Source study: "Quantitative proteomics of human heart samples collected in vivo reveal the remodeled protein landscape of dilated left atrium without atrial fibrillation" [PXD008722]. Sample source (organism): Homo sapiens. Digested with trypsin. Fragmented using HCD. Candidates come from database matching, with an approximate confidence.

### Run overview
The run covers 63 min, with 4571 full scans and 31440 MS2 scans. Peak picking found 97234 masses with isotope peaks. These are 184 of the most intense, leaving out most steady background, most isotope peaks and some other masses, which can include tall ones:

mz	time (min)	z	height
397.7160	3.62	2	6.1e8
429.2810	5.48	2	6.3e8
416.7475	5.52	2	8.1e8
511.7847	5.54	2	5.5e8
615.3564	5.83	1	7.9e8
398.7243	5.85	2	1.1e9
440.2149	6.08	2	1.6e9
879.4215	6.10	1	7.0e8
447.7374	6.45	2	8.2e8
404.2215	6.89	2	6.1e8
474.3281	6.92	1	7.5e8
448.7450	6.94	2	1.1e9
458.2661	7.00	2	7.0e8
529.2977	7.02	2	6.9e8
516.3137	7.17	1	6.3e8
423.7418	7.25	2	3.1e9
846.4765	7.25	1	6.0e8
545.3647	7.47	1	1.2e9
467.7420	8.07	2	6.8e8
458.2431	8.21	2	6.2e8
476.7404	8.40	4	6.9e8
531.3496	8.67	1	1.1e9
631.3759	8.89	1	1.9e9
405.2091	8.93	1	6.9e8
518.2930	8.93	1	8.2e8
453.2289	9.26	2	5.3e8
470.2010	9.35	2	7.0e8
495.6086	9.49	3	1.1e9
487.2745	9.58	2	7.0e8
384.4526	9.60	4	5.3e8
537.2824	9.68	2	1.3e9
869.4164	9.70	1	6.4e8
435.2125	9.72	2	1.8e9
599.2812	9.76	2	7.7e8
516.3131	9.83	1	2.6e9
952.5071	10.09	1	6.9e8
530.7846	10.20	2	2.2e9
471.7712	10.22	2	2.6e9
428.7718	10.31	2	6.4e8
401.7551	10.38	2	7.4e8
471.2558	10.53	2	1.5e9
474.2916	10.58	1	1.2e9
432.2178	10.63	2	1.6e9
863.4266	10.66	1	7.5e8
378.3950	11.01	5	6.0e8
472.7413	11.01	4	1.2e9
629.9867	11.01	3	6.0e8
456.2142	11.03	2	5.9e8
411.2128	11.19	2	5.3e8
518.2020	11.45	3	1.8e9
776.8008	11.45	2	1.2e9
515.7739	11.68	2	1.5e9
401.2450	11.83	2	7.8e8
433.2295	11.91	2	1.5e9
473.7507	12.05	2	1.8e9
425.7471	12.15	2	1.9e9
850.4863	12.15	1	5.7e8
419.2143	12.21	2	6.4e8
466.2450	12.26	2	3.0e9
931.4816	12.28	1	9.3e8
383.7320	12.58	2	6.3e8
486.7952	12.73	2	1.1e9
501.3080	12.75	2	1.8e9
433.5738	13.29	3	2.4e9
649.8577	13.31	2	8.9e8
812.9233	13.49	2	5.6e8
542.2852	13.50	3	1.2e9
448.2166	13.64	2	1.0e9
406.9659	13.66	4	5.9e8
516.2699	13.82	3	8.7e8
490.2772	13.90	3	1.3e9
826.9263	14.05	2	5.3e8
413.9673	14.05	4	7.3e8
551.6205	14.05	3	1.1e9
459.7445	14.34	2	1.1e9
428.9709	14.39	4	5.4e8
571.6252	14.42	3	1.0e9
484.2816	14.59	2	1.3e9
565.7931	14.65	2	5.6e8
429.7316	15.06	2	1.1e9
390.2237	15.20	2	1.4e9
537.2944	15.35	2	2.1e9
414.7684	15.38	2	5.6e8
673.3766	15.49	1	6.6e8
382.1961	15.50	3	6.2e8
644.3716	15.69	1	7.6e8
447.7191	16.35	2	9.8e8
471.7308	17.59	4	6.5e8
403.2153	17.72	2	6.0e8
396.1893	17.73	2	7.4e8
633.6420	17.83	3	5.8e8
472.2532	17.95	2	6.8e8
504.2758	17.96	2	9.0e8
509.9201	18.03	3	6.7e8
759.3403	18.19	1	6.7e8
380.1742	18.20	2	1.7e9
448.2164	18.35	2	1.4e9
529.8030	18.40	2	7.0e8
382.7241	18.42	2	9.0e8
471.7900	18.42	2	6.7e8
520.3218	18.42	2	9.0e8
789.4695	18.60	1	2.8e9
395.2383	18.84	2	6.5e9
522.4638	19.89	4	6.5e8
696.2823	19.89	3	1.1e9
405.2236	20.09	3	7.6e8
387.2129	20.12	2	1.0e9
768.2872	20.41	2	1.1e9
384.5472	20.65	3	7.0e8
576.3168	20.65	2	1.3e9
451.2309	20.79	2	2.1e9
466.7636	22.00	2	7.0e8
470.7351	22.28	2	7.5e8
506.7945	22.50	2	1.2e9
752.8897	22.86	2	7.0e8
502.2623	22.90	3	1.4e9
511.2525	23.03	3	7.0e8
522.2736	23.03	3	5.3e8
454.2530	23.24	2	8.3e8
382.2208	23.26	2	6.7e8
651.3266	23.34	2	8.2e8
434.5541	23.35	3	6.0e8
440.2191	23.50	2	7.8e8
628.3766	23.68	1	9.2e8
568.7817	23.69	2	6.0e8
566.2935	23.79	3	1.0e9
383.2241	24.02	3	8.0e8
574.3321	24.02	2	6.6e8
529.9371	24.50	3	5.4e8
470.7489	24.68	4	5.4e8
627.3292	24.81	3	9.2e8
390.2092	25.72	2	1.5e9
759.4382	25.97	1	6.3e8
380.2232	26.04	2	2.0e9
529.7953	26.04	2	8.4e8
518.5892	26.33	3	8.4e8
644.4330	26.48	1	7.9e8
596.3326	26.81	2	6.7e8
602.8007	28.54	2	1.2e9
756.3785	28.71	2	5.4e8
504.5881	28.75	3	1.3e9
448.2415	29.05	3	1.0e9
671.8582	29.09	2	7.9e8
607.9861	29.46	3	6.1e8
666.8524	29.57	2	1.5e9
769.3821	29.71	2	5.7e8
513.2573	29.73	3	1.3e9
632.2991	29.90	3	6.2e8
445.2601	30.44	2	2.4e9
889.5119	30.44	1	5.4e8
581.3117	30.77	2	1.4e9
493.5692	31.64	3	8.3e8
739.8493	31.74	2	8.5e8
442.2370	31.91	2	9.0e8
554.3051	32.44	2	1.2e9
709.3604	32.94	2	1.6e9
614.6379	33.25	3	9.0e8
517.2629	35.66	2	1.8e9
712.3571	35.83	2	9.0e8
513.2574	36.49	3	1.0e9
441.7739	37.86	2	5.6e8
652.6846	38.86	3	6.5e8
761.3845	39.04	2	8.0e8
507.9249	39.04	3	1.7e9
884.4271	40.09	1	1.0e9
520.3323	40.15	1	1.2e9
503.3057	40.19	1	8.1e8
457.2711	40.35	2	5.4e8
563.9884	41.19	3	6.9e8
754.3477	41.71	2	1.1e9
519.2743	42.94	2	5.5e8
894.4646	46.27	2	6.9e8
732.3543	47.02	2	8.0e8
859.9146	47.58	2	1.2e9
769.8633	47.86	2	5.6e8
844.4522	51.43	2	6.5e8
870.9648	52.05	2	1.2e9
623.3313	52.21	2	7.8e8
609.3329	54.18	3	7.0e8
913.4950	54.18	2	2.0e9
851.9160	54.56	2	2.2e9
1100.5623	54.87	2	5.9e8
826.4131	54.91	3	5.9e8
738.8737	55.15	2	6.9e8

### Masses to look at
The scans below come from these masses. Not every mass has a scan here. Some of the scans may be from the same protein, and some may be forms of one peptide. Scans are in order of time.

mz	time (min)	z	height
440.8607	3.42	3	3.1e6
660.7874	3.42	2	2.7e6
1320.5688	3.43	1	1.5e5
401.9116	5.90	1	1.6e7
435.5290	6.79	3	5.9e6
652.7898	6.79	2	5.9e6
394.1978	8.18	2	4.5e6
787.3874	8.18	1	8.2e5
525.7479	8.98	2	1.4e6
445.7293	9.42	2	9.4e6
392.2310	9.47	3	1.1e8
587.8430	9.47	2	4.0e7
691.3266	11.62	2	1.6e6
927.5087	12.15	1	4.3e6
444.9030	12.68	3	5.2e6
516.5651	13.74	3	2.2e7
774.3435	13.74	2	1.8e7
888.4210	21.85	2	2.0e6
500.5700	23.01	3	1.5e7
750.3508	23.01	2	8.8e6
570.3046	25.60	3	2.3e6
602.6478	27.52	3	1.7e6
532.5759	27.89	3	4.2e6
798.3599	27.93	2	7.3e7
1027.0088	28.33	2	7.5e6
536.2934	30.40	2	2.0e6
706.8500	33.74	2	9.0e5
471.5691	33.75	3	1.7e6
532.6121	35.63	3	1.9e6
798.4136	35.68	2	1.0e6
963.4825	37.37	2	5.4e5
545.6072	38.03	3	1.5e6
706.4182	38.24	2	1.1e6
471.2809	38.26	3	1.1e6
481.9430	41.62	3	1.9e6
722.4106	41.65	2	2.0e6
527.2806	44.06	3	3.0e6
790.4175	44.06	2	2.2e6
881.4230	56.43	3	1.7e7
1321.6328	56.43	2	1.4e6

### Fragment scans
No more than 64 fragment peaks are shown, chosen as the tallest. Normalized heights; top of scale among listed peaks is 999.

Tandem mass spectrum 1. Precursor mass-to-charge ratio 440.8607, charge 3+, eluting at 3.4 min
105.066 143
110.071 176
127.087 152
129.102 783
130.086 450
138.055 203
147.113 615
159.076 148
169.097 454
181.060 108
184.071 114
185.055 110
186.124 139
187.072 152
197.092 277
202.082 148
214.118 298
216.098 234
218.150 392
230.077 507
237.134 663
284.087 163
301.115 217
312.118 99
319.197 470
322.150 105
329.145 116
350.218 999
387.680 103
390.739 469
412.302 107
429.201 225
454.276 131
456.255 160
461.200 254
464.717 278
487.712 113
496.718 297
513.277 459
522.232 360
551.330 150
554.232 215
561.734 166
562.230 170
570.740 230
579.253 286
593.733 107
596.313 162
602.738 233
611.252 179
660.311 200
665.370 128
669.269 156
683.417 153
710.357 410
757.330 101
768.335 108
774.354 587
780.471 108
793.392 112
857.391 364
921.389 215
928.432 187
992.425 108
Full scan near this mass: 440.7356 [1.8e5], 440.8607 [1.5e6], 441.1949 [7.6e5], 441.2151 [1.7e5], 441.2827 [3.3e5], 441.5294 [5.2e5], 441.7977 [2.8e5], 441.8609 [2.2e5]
Plausible peptides:
1. VNDAM(+15.99)NM(+15.99)GHTAK, probability 0.99
Protein: Ubiquinone biosynthesis protein COQ9, mitochondrial (COQ9, O75208)
Annotated peaks: y1 = 147.113, y2 = 218.150, y3 = 319.197, y4 = 456.255, y5 = 513.277, y6 = 660.311, y7 = 774.354, y7²⁺ = 387.680, y8 = 921.389, y8²⁺ = 461.200, y9 = 992.425, y9²⁺ = 496.718, y10²⁺ = 554.232, y11²⁺ = 611.252, b2 = 214.118, b3 = 329.145, y1-H2O = 129.102, y1-NH3 = 130.086, y6-CH4SO = 596.313, y6-NH3²⁺ = 322.150, y7-CH4SO = 710.357, y7-NH3 = 757.330, y8-CH4SO = 857.391, y8-CH4SO²⁺ = 429.201, y9-CH4SO = 928.432, y9-CH4SO²⁺ = 464.717, y9-H2O²⁺ = 487.712, y10-CH4SO²⁺ = 522.232, y11-CH4SO²⁺ = 579.253, y11-NH3²⁺ = 602.738, b2-NH3 = 197.092, b3-NH3 = 312.118, a2 = 186.124, int. NDA = 301.115, imm. H = 110.071

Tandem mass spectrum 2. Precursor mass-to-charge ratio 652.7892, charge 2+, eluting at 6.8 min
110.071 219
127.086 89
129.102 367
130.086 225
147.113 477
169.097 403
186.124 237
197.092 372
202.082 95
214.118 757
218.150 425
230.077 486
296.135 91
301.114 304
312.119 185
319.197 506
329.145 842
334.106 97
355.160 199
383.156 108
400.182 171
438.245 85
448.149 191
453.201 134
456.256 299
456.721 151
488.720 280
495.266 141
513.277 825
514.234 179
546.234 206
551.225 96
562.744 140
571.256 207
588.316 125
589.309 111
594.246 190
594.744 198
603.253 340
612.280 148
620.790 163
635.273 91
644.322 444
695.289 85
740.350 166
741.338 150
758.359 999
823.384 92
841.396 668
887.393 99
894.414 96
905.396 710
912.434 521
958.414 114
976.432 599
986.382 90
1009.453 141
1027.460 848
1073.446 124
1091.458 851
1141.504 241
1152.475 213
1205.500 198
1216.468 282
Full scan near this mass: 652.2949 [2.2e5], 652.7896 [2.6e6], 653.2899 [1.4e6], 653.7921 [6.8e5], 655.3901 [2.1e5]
Relative to scan 1, this peptide measures about 16.00 Da lighter. The peaks in common include scan 1's b2, b3, y1, y2, y3, y4 and y5. Moved by the same mass, divided by the ion's charge: that scan's y6 to 644.322, y7 to 758.359, y8 to 905.396, y8²⁺ to 453.201, y9 to 976.432.
Plausible peptides:
1. VNDAM(+15.99)NMGHTAK, probability 0.99
Protein: Ubiquinone biosynthesis protein COQ9, mitochondrial (COQ9, O75208)
Annotated peaks: y1 = 147.113, y2 = 218.150, y3 = 319.197, y4 = 456.256, y5 = 513.277, y6 = 644.322, y7 = 758.359, y8 = 905.396, y8²⁺ = 453.201, y9 = 976.432, y9²⁺ = 488.720, y10 = 1091.458, y10²⁺ = 546.234, y11 = 1205.500, y11²⁺ = 603.253, b2 = 214.118, b3 = 329.145, b4 = 400.182, b9 = 986.382, y1-H2O = 129.102, y1-NH3 = 130.086, y4-H2O = 438.245, y5-H2O = 495.266, y7-H2O = 740.350, y7-NH3 = 741.338, y8-CH4SO = 841.396, y8-H2O = 887.393, y9-CH4SO = 912.434, y9-H2O = 958.414, y9-CH4SO²⁺ = 456.721, y10-CH4SO = 1027.460, y10-H2O = 1073.446, y10-CH4SO²⁺ = 514.234, y11-CH4SO = 1141.504, y11-CH4SO²⁺ = 571.256, y11-H2O²⁺ = 594.246, y11-NH3²⁺ = 594.744, b2-NH3 = 197.092, b3-NH3 = 312.119, b4-NH3 = 383.156, a2 = 186.124, parent-CH4SO²⁺ = 620.790, int. ND-CO = 202.082, int. ND = 230.077, int. GHT = 296.135, int. NDA = 301.114, int. DAM(+15.99) = 334.106, int. NDAM(+15.99) = 448.149, imm. H = 110.071

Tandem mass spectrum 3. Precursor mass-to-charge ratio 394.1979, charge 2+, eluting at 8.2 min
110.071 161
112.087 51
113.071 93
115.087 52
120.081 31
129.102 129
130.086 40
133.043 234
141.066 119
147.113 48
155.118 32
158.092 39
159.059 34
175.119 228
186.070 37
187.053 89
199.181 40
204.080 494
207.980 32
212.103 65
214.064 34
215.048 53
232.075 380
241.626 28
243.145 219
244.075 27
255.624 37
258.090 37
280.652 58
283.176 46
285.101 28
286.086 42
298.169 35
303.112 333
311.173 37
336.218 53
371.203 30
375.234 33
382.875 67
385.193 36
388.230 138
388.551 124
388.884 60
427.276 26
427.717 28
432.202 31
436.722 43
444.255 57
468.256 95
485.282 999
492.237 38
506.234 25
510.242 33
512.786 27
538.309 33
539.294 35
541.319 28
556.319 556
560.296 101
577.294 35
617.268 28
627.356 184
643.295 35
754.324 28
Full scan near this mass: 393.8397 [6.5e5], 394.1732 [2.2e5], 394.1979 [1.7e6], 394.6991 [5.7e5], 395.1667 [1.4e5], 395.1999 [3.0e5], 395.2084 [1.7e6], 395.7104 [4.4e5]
Plausible peptides:
1. C(+57.02)AAPGGVR, probability 0.99
Protein: 182 kDa tankyrase-1-binding protein (TNKS1BP1, Q9C0C2)
Annotated peaks: y1 = 175.119, y4 = 388.230, y5 = 485.282, y5²⁺ = 243.145, y6 = 556.319, y7 = 627.356, b2 = 232.075, b3 = 303.112, y1-NH3 = 158.092, y4-NH3 = 371.203, y5-NH3 = 468.256, y6-NH3 = 539.294, b2-H2O = 214.064, b3-H2O = 285.101, a1 = 133.043, a2 = 204.080, parent-H2O²⁺ = 385.193, int. PGG = 212.103, int. PGGV = 311.173, imm. R-NH3 = 112.087

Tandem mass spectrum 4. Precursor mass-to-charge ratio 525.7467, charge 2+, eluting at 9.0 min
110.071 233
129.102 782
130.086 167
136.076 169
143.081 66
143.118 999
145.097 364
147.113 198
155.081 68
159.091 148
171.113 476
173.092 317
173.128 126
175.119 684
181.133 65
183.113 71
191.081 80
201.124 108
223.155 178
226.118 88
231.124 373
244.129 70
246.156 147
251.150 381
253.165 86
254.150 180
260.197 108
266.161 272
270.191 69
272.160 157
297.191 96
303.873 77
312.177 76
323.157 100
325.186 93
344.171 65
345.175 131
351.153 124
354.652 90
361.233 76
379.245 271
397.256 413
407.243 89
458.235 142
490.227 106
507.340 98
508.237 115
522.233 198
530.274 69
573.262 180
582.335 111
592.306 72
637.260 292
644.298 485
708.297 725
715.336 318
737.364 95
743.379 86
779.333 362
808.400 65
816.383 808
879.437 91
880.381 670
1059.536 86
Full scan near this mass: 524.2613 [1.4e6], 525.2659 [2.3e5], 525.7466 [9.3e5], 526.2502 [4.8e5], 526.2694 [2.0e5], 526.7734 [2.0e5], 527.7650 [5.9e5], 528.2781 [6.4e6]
Plausible peptides:
1. AVTAADM(+15.99)EAR, probability 0.99
Protein: Calpain-5 (CAPN5, O15484)
Annotated peaks: y1 = 175.119, y2 = 246.156, y4 = 522.233, y5 = 637.260, y6 = 708.297, y6²⁺ = 354.652, y7 = 779.333, y8 = 880.381, y9²⁺ = 490.227, b2 = 171.113, b3 = 272.160, y4-CH4SO = 458.235, y5-CH4SO = 573.262, y6-CH4SO = 644.298, y7-CH4SO = 715.336, y8-CH4SO = 816.383, b3-H2O = 254.150, b4-H2O = 325.186, a2 = 143.118, int. TAA-H2O = 226.118, int. TAA = 244.129

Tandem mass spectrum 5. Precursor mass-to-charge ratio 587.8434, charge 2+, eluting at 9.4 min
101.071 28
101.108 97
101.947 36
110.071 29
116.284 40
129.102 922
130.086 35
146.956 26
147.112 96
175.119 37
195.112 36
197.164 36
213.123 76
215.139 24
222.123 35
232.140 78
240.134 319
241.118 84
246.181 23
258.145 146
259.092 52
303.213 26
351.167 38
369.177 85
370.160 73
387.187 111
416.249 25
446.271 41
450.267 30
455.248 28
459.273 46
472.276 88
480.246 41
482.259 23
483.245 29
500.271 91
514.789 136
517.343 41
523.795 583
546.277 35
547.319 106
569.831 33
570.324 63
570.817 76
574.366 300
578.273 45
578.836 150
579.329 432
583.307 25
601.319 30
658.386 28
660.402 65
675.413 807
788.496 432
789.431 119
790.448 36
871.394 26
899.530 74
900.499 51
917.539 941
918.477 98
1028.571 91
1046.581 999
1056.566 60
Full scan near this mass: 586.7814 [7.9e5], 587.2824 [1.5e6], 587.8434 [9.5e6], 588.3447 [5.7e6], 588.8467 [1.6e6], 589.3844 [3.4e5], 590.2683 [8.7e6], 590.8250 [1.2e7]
Plausible peptides:
1. KEEITGTLRK, probability 0.99
Protein: Talin-1 (TLN1, Q9Y490)
Annotated peaks: y1 = 147.112, y2 = 303.213, y4 = 517.343, y5 = 574.366, y6 = 675.413, y7 = 788.496, y8 = 917.539, y8²⁺ = 459.273, y9 = 1046.581, y9²⁺ = 523.795, b2 = 258.145, b3 = 387.187, b4 = 500.271, b5 = 601.319, b9 = 1028.571, b9²⁺ = 514.789, y1-H2O = 129.102, y1-NH3 = 130.086, y6-NH3 = 658.386, y8-H2O = 899.530, y8-H2O²⁺ = 450.267, b2-H2O = 240.134, b2-NH3 = 241.118, b3-H2O = 369.177, b3-NH3 = 370.160, b4-H2O = 482.259, b4-NH3 = 483.245, b5-H2O = 583.307, a1 = 101.108, a4 = 472.276, parent-H2O²⁺ = 578.836, parent-NH3²⁺ = 579.329, int. IT = 215.139, int. EE = 259.092

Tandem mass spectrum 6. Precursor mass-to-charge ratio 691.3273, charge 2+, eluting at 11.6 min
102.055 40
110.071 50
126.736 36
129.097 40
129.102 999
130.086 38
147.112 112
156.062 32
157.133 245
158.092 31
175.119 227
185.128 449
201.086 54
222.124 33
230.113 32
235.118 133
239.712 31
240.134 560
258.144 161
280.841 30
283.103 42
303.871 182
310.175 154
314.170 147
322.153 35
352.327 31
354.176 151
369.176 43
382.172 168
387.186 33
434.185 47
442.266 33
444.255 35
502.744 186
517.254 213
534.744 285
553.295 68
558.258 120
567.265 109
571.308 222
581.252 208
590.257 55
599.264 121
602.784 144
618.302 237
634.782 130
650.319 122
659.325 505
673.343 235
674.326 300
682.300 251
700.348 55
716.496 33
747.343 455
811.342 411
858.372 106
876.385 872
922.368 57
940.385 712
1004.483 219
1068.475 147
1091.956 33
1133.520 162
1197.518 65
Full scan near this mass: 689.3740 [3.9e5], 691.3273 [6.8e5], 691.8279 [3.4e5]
Plausible peptides:
1. LAEKEETGMAM(+15.99)R, probability 0.90
2. LAEKEETGM(+15.99)AMR, probability 0.10
Protein: Protein-glutamine gamma-glutamyltransferase 2 (TGM2, P21980)
Annotated peaks for the first candidate: y1 = 175.119, y2 = 322.153, y5 = 581.252, y6 = 682.300, y7 = 811.342, y8 = 940.385, y9 = 1068.475, y9²⁺ = 534.744, y10 = 1197.518, y10²⁺ = 599.264, y11²⁺ = 634.782, b2 = 185.128, b3 = 314.170, b4 = 442.266, b5 = 571.308, b6 = 700.348, y1-NH3 = 158.092, y5-CH4SO = 517.254, y6-CH4SO = 618.302, y7-CH4SO = 747.343, y8-CH4SO = 876.385, y8-H2O = 922.368, y9-CH4SO = 1004.483, y9-CH4SO²⁺ = 502.744, y10-CH4SO = 1133.520, y10-CH4SO²⁺ = 567.265, y10-H2O²⁺ = 590.257, y11-CH4SO²⁺ = 602.784, b5-H2O = 553.295, a2 = 157.133, parent-CH4SO²⁺ = 659.325, int. EKE-H2O = 369.176, int. EKE = 387.186, imm. E = 102.055

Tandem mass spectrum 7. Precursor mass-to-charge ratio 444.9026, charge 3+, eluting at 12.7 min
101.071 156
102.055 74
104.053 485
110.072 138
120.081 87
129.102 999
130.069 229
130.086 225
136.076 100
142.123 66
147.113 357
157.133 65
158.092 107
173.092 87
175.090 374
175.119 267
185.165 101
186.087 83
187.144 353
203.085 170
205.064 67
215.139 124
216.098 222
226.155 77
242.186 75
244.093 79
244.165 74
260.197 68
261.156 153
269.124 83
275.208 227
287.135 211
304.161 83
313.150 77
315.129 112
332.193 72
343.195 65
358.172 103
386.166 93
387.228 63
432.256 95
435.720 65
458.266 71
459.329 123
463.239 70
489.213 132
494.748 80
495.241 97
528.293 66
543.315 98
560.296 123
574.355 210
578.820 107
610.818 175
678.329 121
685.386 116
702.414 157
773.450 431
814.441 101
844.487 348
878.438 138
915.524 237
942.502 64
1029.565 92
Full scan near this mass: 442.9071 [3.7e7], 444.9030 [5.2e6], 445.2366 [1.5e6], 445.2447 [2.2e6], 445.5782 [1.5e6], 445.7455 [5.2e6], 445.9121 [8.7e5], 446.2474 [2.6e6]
Plausible peptides:
1. MATNAAAQN(+0.98)AIKK, probability 0.99
Protein: Talin-1 (TLN1, Q9Y490)
Annotated peaks: y1 = 147.113, y2 = 275.208, y4 = 459.329, y5 = 574.355, y6 = 702.414, y7 = 773.450, y7²⁺ = 387.228, y8 = 844.487, y9 = 915.524, y9²⁺ = 458.266, y10 = 1029.565, b2 = 203.085, b5 = 489.213, y1-H2O = 129.102, y1-NH3 = 130.086, y6-NH3 = 685.386, y6-NH3²⁺ = 343.195, a2 = 175.090, int. ATN-H2O = 269.124, int. ATN = 287.135, int. AQN(+0.98) = 315.129, int. ATNA = 358.172, int. AAQN(+0.98) = 386.166, imm. Q = 101.071, imm. M = 104.053

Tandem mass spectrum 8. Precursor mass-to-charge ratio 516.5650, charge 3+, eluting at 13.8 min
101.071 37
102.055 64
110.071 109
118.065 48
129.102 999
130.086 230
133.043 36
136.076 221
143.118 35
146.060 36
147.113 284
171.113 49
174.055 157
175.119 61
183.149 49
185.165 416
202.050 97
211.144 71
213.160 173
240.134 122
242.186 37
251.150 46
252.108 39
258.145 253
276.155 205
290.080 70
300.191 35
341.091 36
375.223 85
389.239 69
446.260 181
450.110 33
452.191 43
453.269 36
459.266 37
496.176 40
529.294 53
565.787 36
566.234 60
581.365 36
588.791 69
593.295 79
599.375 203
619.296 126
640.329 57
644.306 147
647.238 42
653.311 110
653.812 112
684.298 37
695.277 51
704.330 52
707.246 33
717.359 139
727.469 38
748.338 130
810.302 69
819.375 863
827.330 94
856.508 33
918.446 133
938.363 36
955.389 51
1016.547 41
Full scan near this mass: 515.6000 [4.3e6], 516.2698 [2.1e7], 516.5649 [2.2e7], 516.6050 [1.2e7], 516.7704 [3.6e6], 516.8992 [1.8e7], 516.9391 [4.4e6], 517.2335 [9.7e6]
Plausible peptides:
1. W(+31.99)LHNEDQM(+15.99)AVEK, probability 0.90
Protein: Transaldolase (TALDO1, P37837)
Annotated peaks: y1 = 147.113, y2 = 276.155, y3 = 375.223, y4 = 446.260, y5 = 593.295, b6 = 827.330, b7 = 955.389, y1-H2O = 129.102, y1-NH3 = 130.086, y2-H2O = 258.145, y5-CH4SO = 529.294, y6-NH3 = 704.330, b4-NH3 = 566.234, b5-NH3 = 695.277, b6-NH3 = 810.302, b7-NH3 = 938.363, int. HNED = 496.176, imm. Q = 101.071, imm. E = 102.055, imm. H = 110.071

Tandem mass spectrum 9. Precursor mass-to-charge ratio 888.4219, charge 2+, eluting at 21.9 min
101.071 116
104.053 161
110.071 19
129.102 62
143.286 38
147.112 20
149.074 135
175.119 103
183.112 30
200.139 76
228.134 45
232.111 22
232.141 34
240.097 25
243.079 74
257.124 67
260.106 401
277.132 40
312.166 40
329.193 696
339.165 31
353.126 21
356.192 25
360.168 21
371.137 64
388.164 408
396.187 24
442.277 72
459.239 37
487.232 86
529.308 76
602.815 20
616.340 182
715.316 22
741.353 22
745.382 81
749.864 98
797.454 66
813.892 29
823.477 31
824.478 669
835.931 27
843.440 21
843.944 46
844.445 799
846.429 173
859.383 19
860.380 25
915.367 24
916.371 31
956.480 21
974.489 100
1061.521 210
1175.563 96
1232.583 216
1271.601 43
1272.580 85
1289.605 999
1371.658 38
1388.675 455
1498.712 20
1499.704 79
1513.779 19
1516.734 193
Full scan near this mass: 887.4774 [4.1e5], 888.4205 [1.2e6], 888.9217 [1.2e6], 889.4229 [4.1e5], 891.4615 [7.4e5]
Plausible peptides:
1. MQQVGGNSQTESSLPGR, probability 0.99
Protein: C-Jun-amino-terminal kinase-interacting protein 3 (MAPK8IP3, Q9UPT6)
Annotated peaks: y1 = 175.119, y2 = 232.141, y3 = 329.193, y4 = 442.277, y5 = 529.308, y6 = 616.340, y7 = 745.382, y8 = 846.429, y9 = 974.489, y10 = 1061.521, y11 = 1175.563, y12 = 1232.583, y13 = 1289.605, y14 = 1388.675, y15 = 1516.734, b2 = 260.106, b3 = 388.164, b4 = 487.232, b7 = 715.316, y3-NH3 = 312.166, y9-H2O = 956.480, y13-H2O = 1271.601, y13-NH3 = 1272.580, y14-NH3 = 1371.658, y15-H2O = 1498.712, y15-NH3 = 1499.704, y15-H2O²⁺ = 749.864, y16-H2O²⁺ = 813.892, b2-NH3 = 243.079, b3-NH3 = 371.137, a2 = 232.111, a3 = 360.168, a4 = 459.239, int. QV-CO = 200.139, int. QV = 228.134, int. QQ = 257.124, int. QQV = 356.192, imm. Q = 101.071, imm. M = 104.053

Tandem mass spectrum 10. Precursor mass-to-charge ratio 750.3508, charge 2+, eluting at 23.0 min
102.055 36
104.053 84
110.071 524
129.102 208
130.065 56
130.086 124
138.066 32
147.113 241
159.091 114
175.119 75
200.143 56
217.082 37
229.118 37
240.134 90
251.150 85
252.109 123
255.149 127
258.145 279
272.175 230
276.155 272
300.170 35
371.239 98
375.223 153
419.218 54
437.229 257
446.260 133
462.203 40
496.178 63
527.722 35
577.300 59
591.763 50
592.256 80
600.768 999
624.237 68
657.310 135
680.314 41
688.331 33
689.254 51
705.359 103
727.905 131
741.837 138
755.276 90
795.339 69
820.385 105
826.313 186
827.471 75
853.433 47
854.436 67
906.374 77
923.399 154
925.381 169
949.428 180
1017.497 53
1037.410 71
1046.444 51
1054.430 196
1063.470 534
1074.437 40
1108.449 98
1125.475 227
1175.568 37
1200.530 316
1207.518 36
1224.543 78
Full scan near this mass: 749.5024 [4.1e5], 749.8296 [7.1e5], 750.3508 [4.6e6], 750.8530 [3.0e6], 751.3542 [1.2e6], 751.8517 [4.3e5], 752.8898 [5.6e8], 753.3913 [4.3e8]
Against scan 8, the neutral mass is about 47.99 Da lighter. Shared peaks include that scan's y1, y2, y3 and y4.
Plausible peptides:
1. WLHNEDQMAVEK, probability 0.99
Protein: Transaldolase (TALDO1, P37837)
Annotated peaks: y1 = 147.113, y2 = 276.155, y3 = 375.223, y4 = 446.260, y5 = 577.300, y6 = 705.359, y7 = 820.385, y8 = 949.428, y9 = 1063.470, y10 = 1200.530, y10²⁺ = 600.768, y11²⁺ = 657.310, b2 = 300.170, b3 = 437.229, b5 = 680.314, b6 = 795.339, b7 = 923.399, b7²⁺ = 462.203, b8 = 1054.430, b8²⁺ = 527.722, b9 = 1125.475, b10 = 1224.543, y1-H2O = 129.102, y1-NH3 = 130.086, y2-H2O = 258.145, y6-NH3 = 688.331, y9-NH3 = 1046.444, y10-H2O²⁺ = 591.763, y10-NH3²⁺ = 592.256, b3-H2O = 419.218, b7-NH3 = 906.374, b8-NH3 = 1037.410, b9-NH3 = 1108.449, b10-NH3 = 1207.518, a2 = 272.175, parent-NH3²⁺ = 741.837, int. VE = 229.118, int. LH = 251.150, int. HN = 252.109, int. HNED = 496.178, imm. E = 102.055, imm. M = 104.053, imm. H = 110.071, imm. W = 159.091

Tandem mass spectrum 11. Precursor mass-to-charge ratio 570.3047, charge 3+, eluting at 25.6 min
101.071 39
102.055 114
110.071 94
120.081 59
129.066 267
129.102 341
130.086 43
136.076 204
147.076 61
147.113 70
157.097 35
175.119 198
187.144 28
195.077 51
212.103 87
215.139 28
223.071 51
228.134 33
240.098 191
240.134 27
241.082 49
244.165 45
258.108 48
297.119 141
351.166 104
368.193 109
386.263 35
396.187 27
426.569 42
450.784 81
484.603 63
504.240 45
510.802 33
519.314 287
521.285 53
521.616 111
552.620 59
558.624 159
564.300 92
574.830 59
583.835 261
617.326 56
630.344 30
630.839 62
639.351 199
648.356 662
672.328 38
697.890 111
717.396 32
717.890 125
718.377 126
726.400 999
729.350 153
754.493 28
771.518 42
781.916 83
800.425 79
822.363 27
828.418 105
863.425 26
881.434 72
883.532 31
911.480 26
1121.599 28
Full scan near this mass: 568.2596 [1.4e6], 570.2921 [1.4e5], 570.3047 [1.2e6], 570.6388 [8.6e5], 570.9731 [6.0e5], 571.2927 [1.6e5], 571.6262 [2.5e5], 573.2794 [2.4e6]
Plausible peptides:
1. EQGVEEHETLLLRR, probability 0.99
Protein: Talin-1 (TLN1, Q9Y490)
Annotated peaks: y1 = 175.119, y6 = 771.518, y6²⁺ = 386.263, y7²⁺ = 450.784, y8²⁺ = 519.314, y9²⁺ = 583.835, y10²⁺ = 648.356, y11²⁺ = 697.890, y12²⁺ = 726.400, y12³⁺ = 484.603, b2 = 258.108, y6-NH3 = 754.493, y7-NH3 = 883.532, y8-NH3²⁺ = 510.802, y9-H2O²⁺ = 574.830, y10-H2O²⁺ = 639.351, y12-H2O²⁺ = 717.396, y12-NH3²⁺ = 717.890, y13-NH3²⁺ = 781.916, b2-H2O = 240.098, b2-NH3 = 241.082, b3-H2O = 297.119, b4-H2O = 396.187, a1 = 102.055, parent-H2O³⁺ = 564.300, int. GV-CO = 129.102, int. GV = 157.097, int. TL-CO = 187.144, int. TL = 215.139, imm. Q = 101.071, imm. H = 110.071

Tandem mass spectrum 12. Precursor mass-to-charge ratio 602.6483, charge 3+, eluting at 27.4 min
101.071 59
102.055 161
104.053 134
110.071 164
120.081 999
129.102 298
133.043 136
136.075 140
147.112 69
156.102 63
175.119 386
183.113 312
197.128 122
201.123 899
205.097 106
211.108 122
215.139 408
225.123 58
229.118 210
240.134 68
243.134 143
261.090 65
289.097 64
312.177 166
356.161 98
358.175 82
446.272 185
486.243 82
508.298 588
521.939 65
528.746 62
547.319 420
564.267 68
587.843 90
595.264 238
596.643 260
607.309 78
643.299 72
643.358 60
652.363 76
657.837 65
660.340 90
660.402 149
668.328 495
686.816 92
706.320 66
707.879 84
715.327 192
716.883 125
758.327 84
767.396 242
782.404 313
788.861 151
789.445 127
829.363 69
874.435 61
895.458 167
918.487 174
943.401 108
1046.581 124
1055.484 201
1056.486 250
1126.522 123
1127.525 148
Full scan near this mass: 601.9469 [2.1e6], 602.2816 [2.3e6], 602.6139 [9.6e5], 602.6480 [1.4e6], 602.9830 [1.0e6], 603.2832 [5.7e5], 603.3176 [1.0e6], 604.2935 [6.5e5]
Plausible peptides:
1. ELMEEKKEEITGTLR, probability 0.99
Protein: Talin-1 (TLN1, Q9Y490)
Annotated peaks: y1 = 175.119, y4 = 446.272, y5 = 547.319, y6 = 660.402, y7 = 789.445, y8 = 918.487, y9 = 1046.581, y10²⁺ = 587.843, y11²⁺ = 652.363, y12²⁺ = 716.883, y13²⁺ = 782.404, y13³⁺ = 521.939, b2 = 243.134, y11-H2O²⁺ = 643.358, y12-H2O²⁺ = 707.879, b2-H2O = 225.123, b3-H2O = 356.161, a1 = 102.055, a2 = 215.139, parent-H2O³⁺ = 596.643, imm. M = 104.053
Probable co-eluting peptide: EVFGSGTAC(+57.02)QVC(+57.02)PVHR/3 at m/z 601.95, with b2 = 229.118, y2 = 312.177, y4 = 508.298, y5 = 668.328, y6 = 767.396, y7 = 895.458, y8 = 1055.484, y9 = 1126.522

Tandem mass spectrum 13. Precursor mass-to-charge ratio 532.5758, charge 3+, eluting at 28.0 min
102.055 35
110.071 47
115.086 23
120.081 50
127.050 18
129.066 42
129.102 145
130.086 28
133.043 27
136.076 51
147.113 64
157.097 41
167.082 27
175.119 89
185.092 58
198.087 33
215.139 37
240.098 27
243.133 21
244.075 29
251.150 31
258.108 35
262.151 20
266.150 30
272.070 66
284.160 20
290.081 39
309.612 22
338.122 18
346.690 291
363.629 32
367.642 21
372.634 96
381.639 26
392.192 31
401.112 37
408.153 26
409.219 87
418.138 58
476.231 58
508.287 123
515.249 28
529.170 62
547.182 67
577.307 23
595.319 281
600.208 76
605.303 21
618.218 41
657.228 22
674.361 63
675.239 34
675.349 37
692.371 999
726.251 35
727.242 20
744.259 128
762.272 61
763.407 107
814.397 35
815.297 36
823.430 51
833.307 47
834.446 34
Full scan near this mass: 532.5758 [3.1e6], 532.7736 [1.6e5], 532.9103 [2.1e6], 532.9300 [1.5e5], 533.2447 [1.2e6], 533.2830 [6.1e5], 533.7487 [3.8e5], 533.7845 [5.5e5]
Plausible peptides:
1. EC(+57.02)EQAGSAAPSVFSR, probability 0.99
Protein: Musculoskeletal embryonic nuclear protein 1 (MUSTN1, Q8IVN3)
Annotated peaks: y1 = 175.119, y2 = 262.151, y3 = 409.219, y4 = 508.287, y5 = 595.319, y6 = 692.371, y6²⁺ = 346.690, y7 = 763.407, y8 = 834.446, b2 = 290.081, b4 = 547.182, b5 = 618.218, b6 = 675.239, b7 = 762.272, b8 = 833.307, y3-NH3 = 392.192, y5-H2O = 577.307, y6-H2O = 674.361, y6-NH3 = 675.349, b2-H2O = 272.070, b3-H2O = 401.112, b4-H2O = 529.170, b5-H2O = 600.208, b6-H2O = 657.228, b7-H2O = 744.259, b8-H2O = 815.297, a1 = 102.055, int. AG = 129.066, int. PS-CO = 157.097, int. PS-H2O = 167.082, int. PS = 185.092, int. EQ-H2O = 240.098, int. EQ = 258.108, int. PSV-H2O = 266.150, int. PSV = 284.160, int. C(+57.02)EQ = 418.138, imm. F = 120.081, imm. C(cam) = 133.043

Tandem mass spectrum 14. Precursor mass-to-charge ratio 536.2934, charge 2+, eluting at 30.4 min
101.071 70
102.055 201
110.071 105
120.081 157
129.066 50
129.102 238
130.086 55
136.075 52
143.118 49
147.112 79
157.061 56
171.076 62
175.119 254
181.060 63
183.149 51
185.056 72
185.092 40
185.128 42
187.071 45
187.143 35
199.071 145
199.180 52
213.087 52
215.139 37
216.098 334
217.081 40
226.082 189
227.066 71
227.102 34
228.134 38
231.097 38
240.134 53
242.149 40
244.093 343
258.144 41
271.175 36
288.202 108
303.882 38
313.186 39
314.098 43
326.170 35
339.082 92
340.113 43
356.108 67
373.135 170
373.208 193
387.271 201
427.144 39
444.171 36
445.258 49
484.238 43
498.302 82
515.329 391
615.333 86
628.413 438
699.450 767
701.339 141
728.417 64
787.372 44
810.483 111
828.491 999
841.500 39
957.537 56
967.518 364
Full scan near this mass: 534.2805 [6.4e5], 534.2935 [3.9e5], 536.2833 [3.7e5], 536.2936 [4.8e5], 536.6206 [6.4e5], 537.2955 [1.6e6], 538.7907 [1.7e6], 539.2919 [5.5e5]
Plausible peptides:
1. NEEALQVLR, probability 0.99
Protein: Coiled-coil domain-containing protein 69 (CCDC69, A6NI79)
Annotated peaks: y1 = 175.119, y2 = 288.202, y3 = 387.271, y4 = 515.329, y5 = 628.413, y6 = 699.450, y7 = 828.491, y8 = 957.537, b2 = 244.093, b3 = 373.135, b4 = 444.171, y2-NH3 = 271.175, y4-NH3 = 498.302, y7-H2O = 810.483, b2-H2O = 226.082, b2-NH3 = 227.066, b3-NH3 = 356.108, b4-NH3 = 427.144, a2 = 216.098, int. AL = 185.128, int. QV = 228.134, int. LQ = 242.149, int. ALQ = 313.186, imm. Q = 101.071, imm. E = 102.055

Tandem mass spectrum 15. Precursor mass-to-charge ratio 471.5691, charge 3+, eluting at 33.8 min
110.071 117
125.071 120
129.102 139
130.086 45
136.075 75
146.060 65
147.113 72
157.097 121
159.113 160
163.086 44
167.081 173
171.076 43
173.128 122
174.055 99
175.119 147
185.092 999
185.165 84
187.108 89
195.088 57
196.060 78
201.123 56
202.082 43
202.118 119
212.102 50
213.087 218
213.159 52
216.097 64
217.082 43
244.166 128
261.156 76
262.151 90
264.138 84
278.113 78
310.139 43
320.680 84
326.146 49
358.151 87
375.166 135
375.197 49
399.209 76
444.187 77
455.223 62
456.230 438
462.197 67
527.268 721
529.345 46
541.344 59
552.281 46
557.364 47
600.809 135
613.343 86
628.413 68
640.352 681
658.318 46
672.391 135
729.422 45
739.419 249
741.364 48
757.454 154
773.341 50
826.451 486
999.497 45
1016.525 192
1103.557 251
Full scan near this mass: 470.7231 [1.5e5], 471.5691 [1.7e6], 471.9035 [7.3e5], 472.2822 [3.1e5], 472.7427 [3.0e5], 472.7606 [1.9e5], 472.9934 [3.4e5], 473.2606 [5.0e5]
Plausible peptides:
1. DPPSW(+3.99)SVLAGHSR, probability 0.90
Protein: Talin-1 (TLN1, Q9Y490)
Annotated peaks: y1 = 175.119, y2 = 262.151, y3 = 399.209, y4 = 456.230, y5 = 527.268, y5²⁺ = 264.138, y6 = 640.352, y6²⁺ = 320.680, y7 = 739.419, y8 = 826.451, y9 = 1016.525, y10 = 1103.557, y10²⁺ = 552.281, y11²⁺ = 600.809, b2 = 213.087, b3 = 310.139, b7 = 773.341, y9-NH3 = 999.497, a2 = 185.092, int. SV-CO = 159.113, int. VL-CO = 185.165, int. SV = 187.108, int. GH = 195.088, int. VL = 213.159, int. SW(+3.99) = 278.113, int. PSW(+3.99) = 375.166, int. PSW(+3.99)S = 462.197, int. PPSW(+3.99)SV = 658.318, imm. H = 110.071

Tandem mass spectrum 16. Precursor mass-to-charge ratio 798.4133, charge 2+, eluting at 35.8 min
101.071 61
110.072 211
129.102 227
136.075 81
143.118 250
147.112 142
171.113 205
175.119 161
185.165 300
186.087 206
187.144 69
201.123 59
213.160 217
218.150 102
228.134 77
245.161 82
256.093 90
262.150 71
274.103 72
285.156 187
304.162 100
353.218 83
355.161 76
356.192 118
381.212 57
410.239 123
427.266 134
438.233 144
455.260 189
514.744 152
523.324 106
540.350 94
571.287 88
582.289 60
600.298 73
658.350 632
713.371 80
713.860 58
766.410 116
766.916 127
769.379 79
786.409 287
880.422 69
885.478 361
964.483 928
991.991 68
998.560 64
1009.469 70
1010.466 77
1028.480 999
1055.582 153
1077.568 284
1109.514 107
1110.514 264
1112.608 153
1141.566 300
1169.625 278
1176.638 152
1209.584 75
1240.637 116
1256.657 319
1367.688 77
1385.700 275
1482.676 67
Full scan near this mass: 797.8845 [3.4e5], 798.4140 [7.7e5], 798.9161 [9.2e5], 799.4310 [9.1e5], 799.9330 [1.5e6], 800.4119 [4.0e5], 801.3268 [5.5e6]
Plausible peptides:
1. GIGQVLPTHLM(+15.99)EER, probability 0.99
Protein: Focal adhesion kinase 1 (PTK2, Q05397)
Annotated peaks: y1 = 175.119, y2 = 304.162, y8 = 1028.480, y8²⁺ = 514.744, y9 = 1141.566, y9²⁺ = 571.287, y10 = 1240.637, b2 = 171.113, b3 = 228.134, b4 = 356.192, b5 = 455.260, y8-CH4SO = 964.483, y8-H2O = 1010.466, y9-CH4SO = 1077.568, y10-CH4SO = 1176.638, b5-NH3 = 438.233, a2 = 143.118, a5 = 427.266, parent-CH4SO²⁺ = 766.410, int. GQV = 285.156, imm. Q = 101.071, imm. H = 110.072, parent-CH4SO²⁺+i = 766.916

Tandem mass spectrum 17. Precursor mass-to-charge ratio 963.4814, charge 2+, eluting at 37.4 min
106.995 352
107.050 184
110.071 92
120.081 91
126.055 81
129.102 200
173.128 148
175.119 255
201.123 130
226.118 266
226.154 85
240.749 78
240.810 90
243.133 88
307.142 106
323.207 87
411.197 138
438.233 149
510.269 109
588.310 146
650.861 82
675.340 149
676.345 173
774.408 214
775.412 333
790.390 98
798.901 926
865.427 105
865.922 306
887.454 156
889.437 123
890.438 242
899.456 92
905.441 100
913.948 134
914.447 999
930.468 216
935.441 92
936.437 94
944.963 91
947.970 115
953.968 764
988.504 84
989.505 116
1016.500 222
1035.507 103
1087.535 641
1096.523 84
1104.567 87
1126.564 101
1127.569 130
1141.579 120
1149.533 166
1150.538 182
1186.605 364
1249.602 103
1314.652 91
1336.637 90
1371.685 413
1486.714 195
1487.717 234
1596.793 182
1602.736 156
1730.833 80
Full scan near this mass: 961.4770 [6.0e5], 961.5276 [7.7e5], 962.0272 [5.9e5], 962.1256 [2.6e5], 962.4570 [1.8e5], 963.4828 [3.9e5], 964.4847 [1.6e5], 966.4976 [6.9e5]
Plausible peptides:
1. SLEPQGQVAEQEEAAALR, probability 0.99
Protein: Protein mono-ADP-ribosyltransferase PARP10 (PARP10, Q53GL7)
Annotated peaks: y1 = 175.119, y8 = 887.454, y9 = 1016.500, y10 = 1087.535, y11 = 1186.605, y12 = 1314.652, y13 = 1371.685, y15 = 1596.793, y15²⁺ = 798.901, b2 = 201.123, y15-NH3²⁺ = 790.390, b11-NH3 = 1150.538, a2 = 173.128, int. PQGQ = 411.197, int. PQGQV = 510.269

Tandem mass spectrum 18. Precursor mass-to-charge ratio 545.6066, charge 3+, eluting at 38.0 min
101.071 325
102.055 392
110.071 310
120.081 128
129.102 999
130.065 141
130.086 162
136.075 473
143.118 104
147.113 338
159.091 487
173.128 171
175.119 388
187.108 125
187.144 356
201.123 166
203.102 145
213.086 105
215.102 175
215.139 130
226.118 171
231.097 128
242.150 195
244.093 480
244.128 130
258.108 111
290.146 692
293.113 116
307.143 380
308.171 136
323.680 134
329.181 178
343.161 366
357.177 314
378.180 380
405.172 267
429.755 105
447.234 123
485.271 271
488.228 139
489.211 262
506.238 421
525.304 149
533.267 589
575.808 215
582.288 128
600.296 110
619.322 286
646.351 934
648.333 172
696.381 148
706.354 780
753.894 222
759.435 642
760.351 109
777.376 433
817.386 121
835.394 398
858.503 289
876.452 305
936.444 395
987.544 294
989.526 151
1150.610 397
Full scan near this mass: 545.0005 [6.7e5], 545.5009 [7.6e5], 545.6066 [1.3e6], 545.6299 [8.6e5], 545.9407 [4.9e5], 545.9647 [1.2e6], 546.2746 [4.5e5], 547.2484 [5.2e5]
Plausible peptides:
1. VN(+0.98)QIGSVTESIQAC(+57.02)K, probability 0.50
2. VN(+0.98)QIGSVTESLQAC(+57.02)K, probability 0.50
Protein: Alpha-enolase (ENO1, P06733) (or a close relative)
Annotated peaks for the first candidate: y1 = 147.113, y2 = 307.143, y3 = 378.180, y4 = 506.238, y5 = 619.322, y6 = 706.354, y7 = 835.394, y8 = 936.444, b2 = 215.102, b3 = 343.161, b6 = 600.296, y1-H2O = 129.102, y1-NH3 = 130.086, y4-H2O = 488.228, y4-NH3 = 489.211, y7-H2O = 817.386, b6-H2O = 582.288, a2 = 187.108, int. GSV-H2O = 226.118, int. GSV = 244.128, int. SIQ = 329.181, int. N(+0.98)QI = 357.177, imm. Q = 101.071, imm. E = 102.055

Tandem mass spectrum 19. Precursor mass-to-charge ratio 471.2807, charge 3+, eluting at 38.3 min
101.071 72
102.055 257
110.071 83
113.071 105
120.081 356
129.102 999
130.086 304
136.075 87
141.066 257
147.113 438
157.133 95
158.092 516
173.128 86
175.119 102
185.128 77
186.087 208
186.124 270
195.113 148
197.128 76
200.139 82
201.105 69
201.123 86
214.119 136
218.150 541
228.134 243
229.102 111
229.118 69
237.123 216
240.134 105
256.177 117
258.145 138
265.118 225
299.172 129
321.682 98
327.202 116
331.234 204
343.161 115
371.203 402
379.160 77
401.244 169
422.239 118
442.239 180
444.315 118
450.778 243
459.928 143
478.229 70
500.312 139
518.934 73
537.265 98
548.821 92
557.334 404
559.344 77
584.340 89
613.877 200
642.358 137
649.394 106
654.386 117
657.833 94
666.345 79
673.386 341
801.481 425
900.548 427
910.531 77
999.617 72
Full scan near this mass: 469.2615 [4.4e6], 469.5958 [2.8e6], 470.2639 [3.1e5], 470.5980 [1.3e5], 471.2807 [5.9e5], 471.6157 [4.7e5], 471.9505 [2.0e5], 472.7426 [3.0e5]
Plausible peptides:
1. NALNVVKNDLIAK, probability 0.99
Protein: C-Jun-amino-terminal kinase-interacting protein 3 (MAPK8IP3, Q9UPT6)
Annotated peaks: y1 = 147.113, y2 = 218.150, y3 = 331.234, y4 = 444.315, y5 = 559.344, y6 = 673.386, y7 = 801.481, y7²⁺ = 401.244, y8 = 900.548, y8²⁺ = 450.778, y9 = 999.617, y9²⁺ = 500.312, y10²⁺ = 557.334, y11²⁺ = 613.877, y12²⁺ = 649.394, b2 = 186.087, b3 = 299.172, y1-H2O = 129.102, y1-NH3 = 130.086, y2-H2O = 200.139, y2-NH3 = 201.123, y10-NH3²⁺ = 548.821, a2 = 158.092, int. AL-CO = 157.133, int. AL = 185.128, int. NV-CO = 186.124, int. NV = 214.119, int. LN = 228.134, int. DL = 229.118, int. LNV = 327.202, int. NDL = 343.161

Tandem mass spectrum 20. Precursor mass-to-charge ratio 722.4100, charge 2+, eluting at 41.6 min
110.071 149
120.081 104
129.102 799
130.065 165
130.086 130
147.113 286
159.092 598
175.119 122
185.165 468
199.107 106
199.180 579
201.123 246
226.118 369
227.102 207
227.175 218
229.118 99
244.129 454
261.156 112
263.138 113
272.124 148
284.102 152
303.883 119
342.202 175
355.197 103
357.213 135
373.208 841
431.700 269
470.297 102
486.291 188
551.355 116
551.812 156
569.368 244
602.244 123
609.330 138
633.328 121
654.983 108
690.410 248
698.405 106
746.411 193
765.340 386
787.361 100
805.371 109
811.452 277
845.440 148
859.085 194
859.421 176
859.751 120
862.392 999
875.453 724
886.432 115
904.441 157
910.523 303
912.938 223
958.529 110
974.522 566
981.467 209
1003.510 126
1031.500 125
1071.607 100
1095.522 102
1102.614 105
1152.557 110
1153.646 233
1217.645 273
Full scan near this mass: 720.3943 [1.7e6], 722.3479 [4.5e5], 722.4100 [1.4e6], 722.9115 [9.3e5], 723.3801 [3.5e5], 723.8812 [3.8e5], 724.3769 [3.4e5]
Plausible peptides:
1. LLDKVELM(+15.99)LPEK, probability 0.99
Protein: Mitochondrial pyruvate carrier 2 (MPC2, O95563)
Annotated peaks: y1 = 147.113, y3 = 373.208, y4 = 486.291, y5 = 633.328, y6 = 746.411, y7 = 875.453, y8 = 974.522, y9 = 1102.614, y9²⁺ = 551.812, y10 = 1217.645, y10²⁺ = 609.330, b2 = 227.175, b3 = 342.202, b4 = 470.297, b5 = 569.368, b6 = 698.405, b8 = 958.529, b9 = 1071.607, y1-H2O = 129.102, y1-NH3 = 130.086, y3-H2O = 355.197, y7-CH4SO = 811.452, y8-CH4SO = 910.523, y10-CH4SO = 1153.646, b5-H2O = 551.355, a2 = 199.180, parent-CH4SO²⁺ = 690.410, int. LDK = 357.213

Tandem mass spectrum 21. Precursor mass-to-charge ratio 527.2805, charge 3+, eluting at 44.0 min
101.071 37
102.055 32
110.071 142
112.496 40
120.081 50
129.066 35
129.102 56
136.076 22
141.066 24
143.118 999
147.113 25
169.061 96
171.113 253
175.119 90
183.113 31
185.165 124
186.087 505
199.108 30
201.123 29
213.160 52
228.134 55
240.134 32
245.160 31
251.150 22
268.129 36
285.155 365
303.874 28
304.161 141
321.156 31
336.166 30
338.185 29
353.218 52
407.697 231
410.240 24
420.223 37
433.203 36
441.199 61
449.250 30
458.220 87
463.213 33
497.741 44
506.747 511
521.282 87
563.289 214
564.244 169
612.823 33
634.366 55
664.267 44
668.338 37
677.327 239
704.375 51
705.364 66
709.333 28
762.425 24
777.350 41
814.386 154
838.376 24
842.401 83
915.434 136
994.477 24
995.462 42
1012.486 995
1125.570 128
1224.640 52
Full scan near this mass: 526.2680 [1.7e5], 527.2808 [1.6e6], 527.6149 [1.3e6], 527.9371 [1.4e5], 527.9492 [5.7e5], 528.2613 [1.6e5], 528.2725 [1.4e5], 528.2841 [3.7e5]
Relative to scan 16, this peptide measures about 15.99 Da lighter. Shared peaks include that scan's b2, b3, y1 and y2. Shifted by that mass, divided by the ion's charge: that scan's y8 to 1012.486, y8²⁺ to 506.747, y9 to 1125.570, y9²⁺ to 563.289, y10 to 1224.640.
Plausible peptides:
1. GIGQVLPTHLMEER, probability 0.99
Protein: Focal adhesion kinase 1 (PTK2, Q05397)
Annotated peaks: y1 = 175.119, y2 = 304.161, y3 = 433.203, y4 = 564.244, y5 = 677.327, y6 = 814.386, y6²⁺ = 407.697, y7 = 915.434, y7²⁺ = 458.220, y8 = 1012.486, y8²⁺ = 506.747, y9 = 1125.570, y9²⁺ = 563.289, y10 = 1224.640, y10²⁺ = 612.823, y12²⁺ = 705.364, b2 = 171.113, b3 = 228.134, y8-H2O = 994.477, y8-NH3 = 995.462, y8-H2O²⁺ = 497.741, y11-NH3²⁺ = 668.338, b4-H2O = 338.185, a2 = 143.118, parent-H2O³⁺ = 521.282, int. VL-CO = 185.165, int. GQ = 186.087, int. PT = 199.108, int. VL = 213.160, int. HL = 251.150, int. GQV = 285.155, int. PTH = 336.166, int. LPTH = 449.250, int. PTHLME = 709.333, imm. Q = 101.071, imm. E = 102.055, imm. H = 110.071

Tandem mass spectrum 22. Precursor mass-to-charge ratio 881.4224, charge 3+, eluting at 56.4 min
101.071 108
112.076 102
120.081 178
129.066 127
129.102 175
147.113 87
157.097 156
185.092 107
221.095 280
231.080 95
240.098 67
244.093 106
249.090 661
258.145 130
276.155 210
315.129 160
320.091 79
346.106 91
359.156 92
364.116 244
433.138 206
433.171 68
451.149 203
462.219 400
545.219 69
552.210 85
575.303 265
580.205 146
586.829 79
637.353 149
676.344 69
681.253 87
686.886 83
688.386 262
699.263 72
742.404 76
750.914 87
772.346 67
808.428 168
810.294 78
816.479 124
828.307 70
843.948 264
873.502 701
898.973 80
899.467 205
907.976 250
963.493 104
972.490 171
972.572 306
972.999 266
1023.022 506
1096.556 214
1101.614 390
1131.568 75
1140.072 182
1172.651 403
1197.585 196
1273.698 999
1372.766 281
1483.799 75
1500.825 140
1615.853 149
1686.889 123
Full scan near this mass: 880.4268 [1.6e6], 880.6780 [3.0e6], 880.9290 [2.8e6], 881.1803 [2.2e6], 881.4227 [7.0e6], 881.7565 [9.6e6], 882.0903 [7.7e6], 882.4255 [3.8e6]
Plausible peptides:
1. M(+15.99)TDSFTEQADQVTAEVGKLLGEEK, probability 0.99
Protein: Dihydropteridine reductase (QDPR, P09417)
Annotated peaks: y1 = 147.113, y2 = 276.155, y4 = 462.219, y5 = 575.303, y6 = 688.386, y7 = 816.479, y8 = 873.502, y9 = 972.572, y10 = 1101.614, y11 = 1172.651, y11²⁺ = 586.829, y12 = 1273.698, y12²⁺ = 637.353, y13 = 1372.766, y13²⁺ = 686.886, y14 = 1500.825, y14²⁺ = 750.914, y15 = 1615.853, y15²⁺ = 808.428, y16 = 1686.889, y16²⁺ = 843.948, y17²⁺ = 907.976, y18²⁺ = 972.490, y19²⁺ = 1023.022, y20²⁺ = 1096.556, y21²⁺ = 1140.072, y22²⁺ = 1197.585, b2 = 249.090, b3 = 364.116, b4 = 451.149, b6 = 699.263, b7 = 828.307, y1-H2O = 129.102, y2-H2O = 258.145, y14-NH3 = 1483.799, y14-NH3²⁺ = 742.404, y17-H2O²⁺ = 898.973, y17-NH3²⁺ = 899.467, y18-H2O²⁺ = 963.493, y21-NH3²⁺ = 1131.568, b2-CH4SO = 185.092, b2-H2O = 231.080, b3-H2O = 346.106, b4-H2O = 433.138, b5-H2O = 580.205, b6-H2O = 681.253, b7-H2O = 810.294, a2 = 221.095, int. VG = 157.097, int. DQ = 244.093, int. QAD = 315.129, int. TEQ = 359.156, imm. Q = 101.071, imm. F = 120.081, y18²⁺+i = 972.999

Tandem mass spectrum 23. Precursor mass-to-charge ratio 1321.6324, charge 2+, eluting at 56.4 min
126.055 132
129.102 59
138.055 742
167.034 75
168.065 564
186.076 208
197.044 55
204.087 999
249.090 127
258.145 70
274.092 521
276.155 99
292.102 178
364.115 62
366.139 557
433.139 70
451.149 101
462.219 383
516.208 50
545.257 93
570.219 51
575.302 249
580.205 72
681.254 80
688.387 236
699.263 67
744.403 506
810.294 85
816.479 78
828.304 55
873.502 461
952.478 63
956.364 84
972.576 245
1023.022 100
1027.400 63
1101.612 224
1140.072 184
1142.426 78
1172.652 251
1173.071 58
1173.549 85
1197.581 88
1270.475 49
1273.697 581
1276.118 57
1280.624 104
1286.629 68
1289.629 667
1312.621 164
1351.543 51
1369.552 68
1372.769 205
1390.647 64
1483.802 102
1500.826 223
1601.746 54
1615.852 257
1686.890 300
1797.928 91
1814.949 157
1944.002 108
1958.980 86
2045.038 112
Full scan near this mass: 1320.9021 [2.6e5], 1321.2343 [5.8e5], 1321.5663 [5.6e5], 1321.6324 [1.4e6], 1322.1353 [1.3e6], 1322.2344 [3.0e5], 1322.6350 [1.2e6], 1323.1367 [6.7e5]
Same neutral mass as scan 22, at another charge and at about the same time. The peaks in common include that scan's y12, y13, y14, y15, y16, y19²⁺, y21²⁺ and y22²⁺.
Plausible peptides:
1. M(+15.99)TDSFTEQADQVTAEVGKLLGEEK, probability 0.99
Protein: Dihydropteridine reductase (QDPR, P09417)
Annotated peaks: y2 = 276.155, y4 = 462.219, y5 = 575.302, y6 = 688.387, y7 = 816.479, y8 = 873.502, y9 = 972.576, y10 = 1101.612, y11 = 1172.652, y12 = 1273.697, y13 = 1372.769, y14 = 1500.826, y15 = 1615.852, y16 = 1686.890, y17 = 1814.949, y18 = 1944.002, y19 = 2045.038, y19²⁺ = 1023.022, y21²⁺ = 1140.072, y22²⁺ = 1197.581, b2 = 249.090, b3 = 364.115, b4 = 451.149, b6 = 699.263, b7 = 828.304, b8 = 956.364, b9 = 1027.400, b10 = 1142.426, b11 = 1270.475, b12 = 1369.552, y1-H2O = 129.102, y2-H2O = 258.145, y14-NH3 = 1483.802, y17-NH3 = 1797.928, b4-H2O = 433.139, b5-H2O = 580.205, b6-H2O = 681.254, b7-H2O = 810.294, b12-H2O = 1351.543, parent-CH4SO²⁺ = 1289.629, parent-H2O²⁺ = 1312.621

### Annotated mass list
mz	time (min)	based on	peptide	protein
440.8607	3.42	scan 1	VNDAM(+15.99)NM(+15.99)GHTAK	COQ9
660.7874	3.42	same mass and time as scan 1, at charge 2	VNDAM(+15.99)NM(+15.99)GHTAK	COQ9
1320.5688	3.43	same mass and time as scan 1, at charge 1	VNDAM(+15.99)NM(+15.99)GHTAK	COQ9
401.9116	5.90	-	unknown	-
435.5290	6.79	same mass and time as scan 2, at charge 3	VNDAM(+15.99)NMGHTAK	COQ9
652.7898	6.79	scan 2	VNDAM(+15.99)NMGHTAK	COQ9
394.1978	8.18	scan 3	C(+57.02)AAPGGVR	TNKS1BP1
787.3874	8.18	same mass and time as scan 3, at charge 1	C(+57.02)AAPGGVR	TNKS1BP1
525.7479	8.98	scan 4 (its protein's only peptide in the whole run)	AVTAADM(+15.99)EAR	CAPN5 (rests on one peptide)
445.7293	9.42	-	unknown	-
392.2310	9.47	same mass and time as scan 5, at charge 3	KEEITGTLRK	TLN1
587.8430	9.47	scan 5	KEEITGTLRK	TLN1
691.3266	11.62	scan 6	LAEKEETGMAM(+15.99)R (site uncertain)	TGM2
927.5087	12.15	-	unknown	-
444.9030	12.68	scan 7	MATNAAAQN(+0.98)AIKK	TLN1
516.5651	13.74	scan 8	W(+31.99)LHNEDQM(+15.99)AVEK	TALDO1
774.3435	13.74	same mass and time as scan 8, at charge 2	W(+31.99)LHNEDQM(+15.99)AVEK	TALDO1
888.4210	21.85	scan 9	MQQVGGNSQTESSLPGR	MAPK8IP3
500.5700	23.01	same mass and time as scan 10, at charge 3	WLHNEDQMAVEK	TALDO1
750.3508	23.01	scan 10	WLHNEDQMAVEK	TALDO1
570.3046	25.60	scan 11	EQGVEEHETLLLRR	TLN1
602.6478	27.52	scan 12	ELMEEKKEEITGTLR	TLN1
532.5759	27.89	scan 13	EC(+57.02)EQAGSAAPSVFSR	MUSTN1
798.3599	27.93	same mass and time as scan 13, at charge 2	EC(+57.02)EQAGSAAPSVFSR	MUSTN1
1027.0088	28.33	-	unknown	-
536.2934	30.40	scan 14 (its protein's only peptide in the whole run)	NEEALQVLR	CCDC69 (rests on one peptide)
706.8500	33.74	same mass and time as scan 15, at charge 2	DPPSW(+3.99)SVLAGHSR	TLN1
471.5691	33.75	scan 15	DPPSW(+3.99)SVLAGHSR	TLN1
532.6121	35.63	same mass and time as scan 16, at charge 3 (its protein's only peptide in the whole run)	GIGQVLPTHLM(+15.99)EER	PTK2 (rests on one peptide)
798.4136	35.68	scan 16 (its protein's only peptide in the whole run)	GIGQVLPTHLM(+15.99)EER	PTK2 (rests on one peptide)
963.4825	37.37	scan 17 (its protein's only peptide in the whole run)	SLEPQGQVAEQEEAAALR	PARP10 (rests on one peptide)
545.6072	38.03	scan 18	VN(+0.98)QIGSVTESIQAC(+57.02)K (I or L uncertain)	ENO1 (or a close relative)
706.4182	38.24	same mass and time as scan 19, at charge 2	NALNVVKNDLIAK	MAPK8IP3
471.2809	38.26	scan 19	NALNVVKNDLIAK	MAPK8IP3
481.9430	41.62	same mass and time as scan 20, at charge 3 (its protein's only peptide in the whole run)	LLDKVELM(+15.99)LPEK	MPC2 (rests on one peptide)
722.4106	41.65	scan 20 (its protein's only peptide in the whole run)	LLDKVELM(+15.99)LPEK	MPC2 (rests on one peptide)
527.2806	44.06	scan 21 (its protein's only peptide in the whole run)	GIGQVLPTHLMEER	PTK2 (rests on one peptide)
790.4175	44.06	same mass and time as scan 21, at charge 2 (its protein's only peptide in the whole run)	GIGQVLPTHLMEER	PTK2 (rests on one peptide)
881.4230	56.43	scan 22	M(+15.99)TDSFTEQADQVTAEVGKLLGEEK	QDPR
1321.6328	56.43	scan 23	M(+15.99)TDSFTEQADQVTAEVGKLLGEEK	QDPR

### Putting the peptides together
- Scans 5, 7, 11, 12 and 15: 5 peptides of Talin-1 (TLN1, Q9Y490). These scans cover residues 132-147, 182-195, 899-911 and 1626-1638 of its 2541 residues.
- Scans 9 and 19: 2 peptides of C-Jun-amino-terminal kinase-interacting protein 3 (MAPK8IP3, Q9UPT6). These scans cover residues 184-200 and 435-447 of its 1336 residues.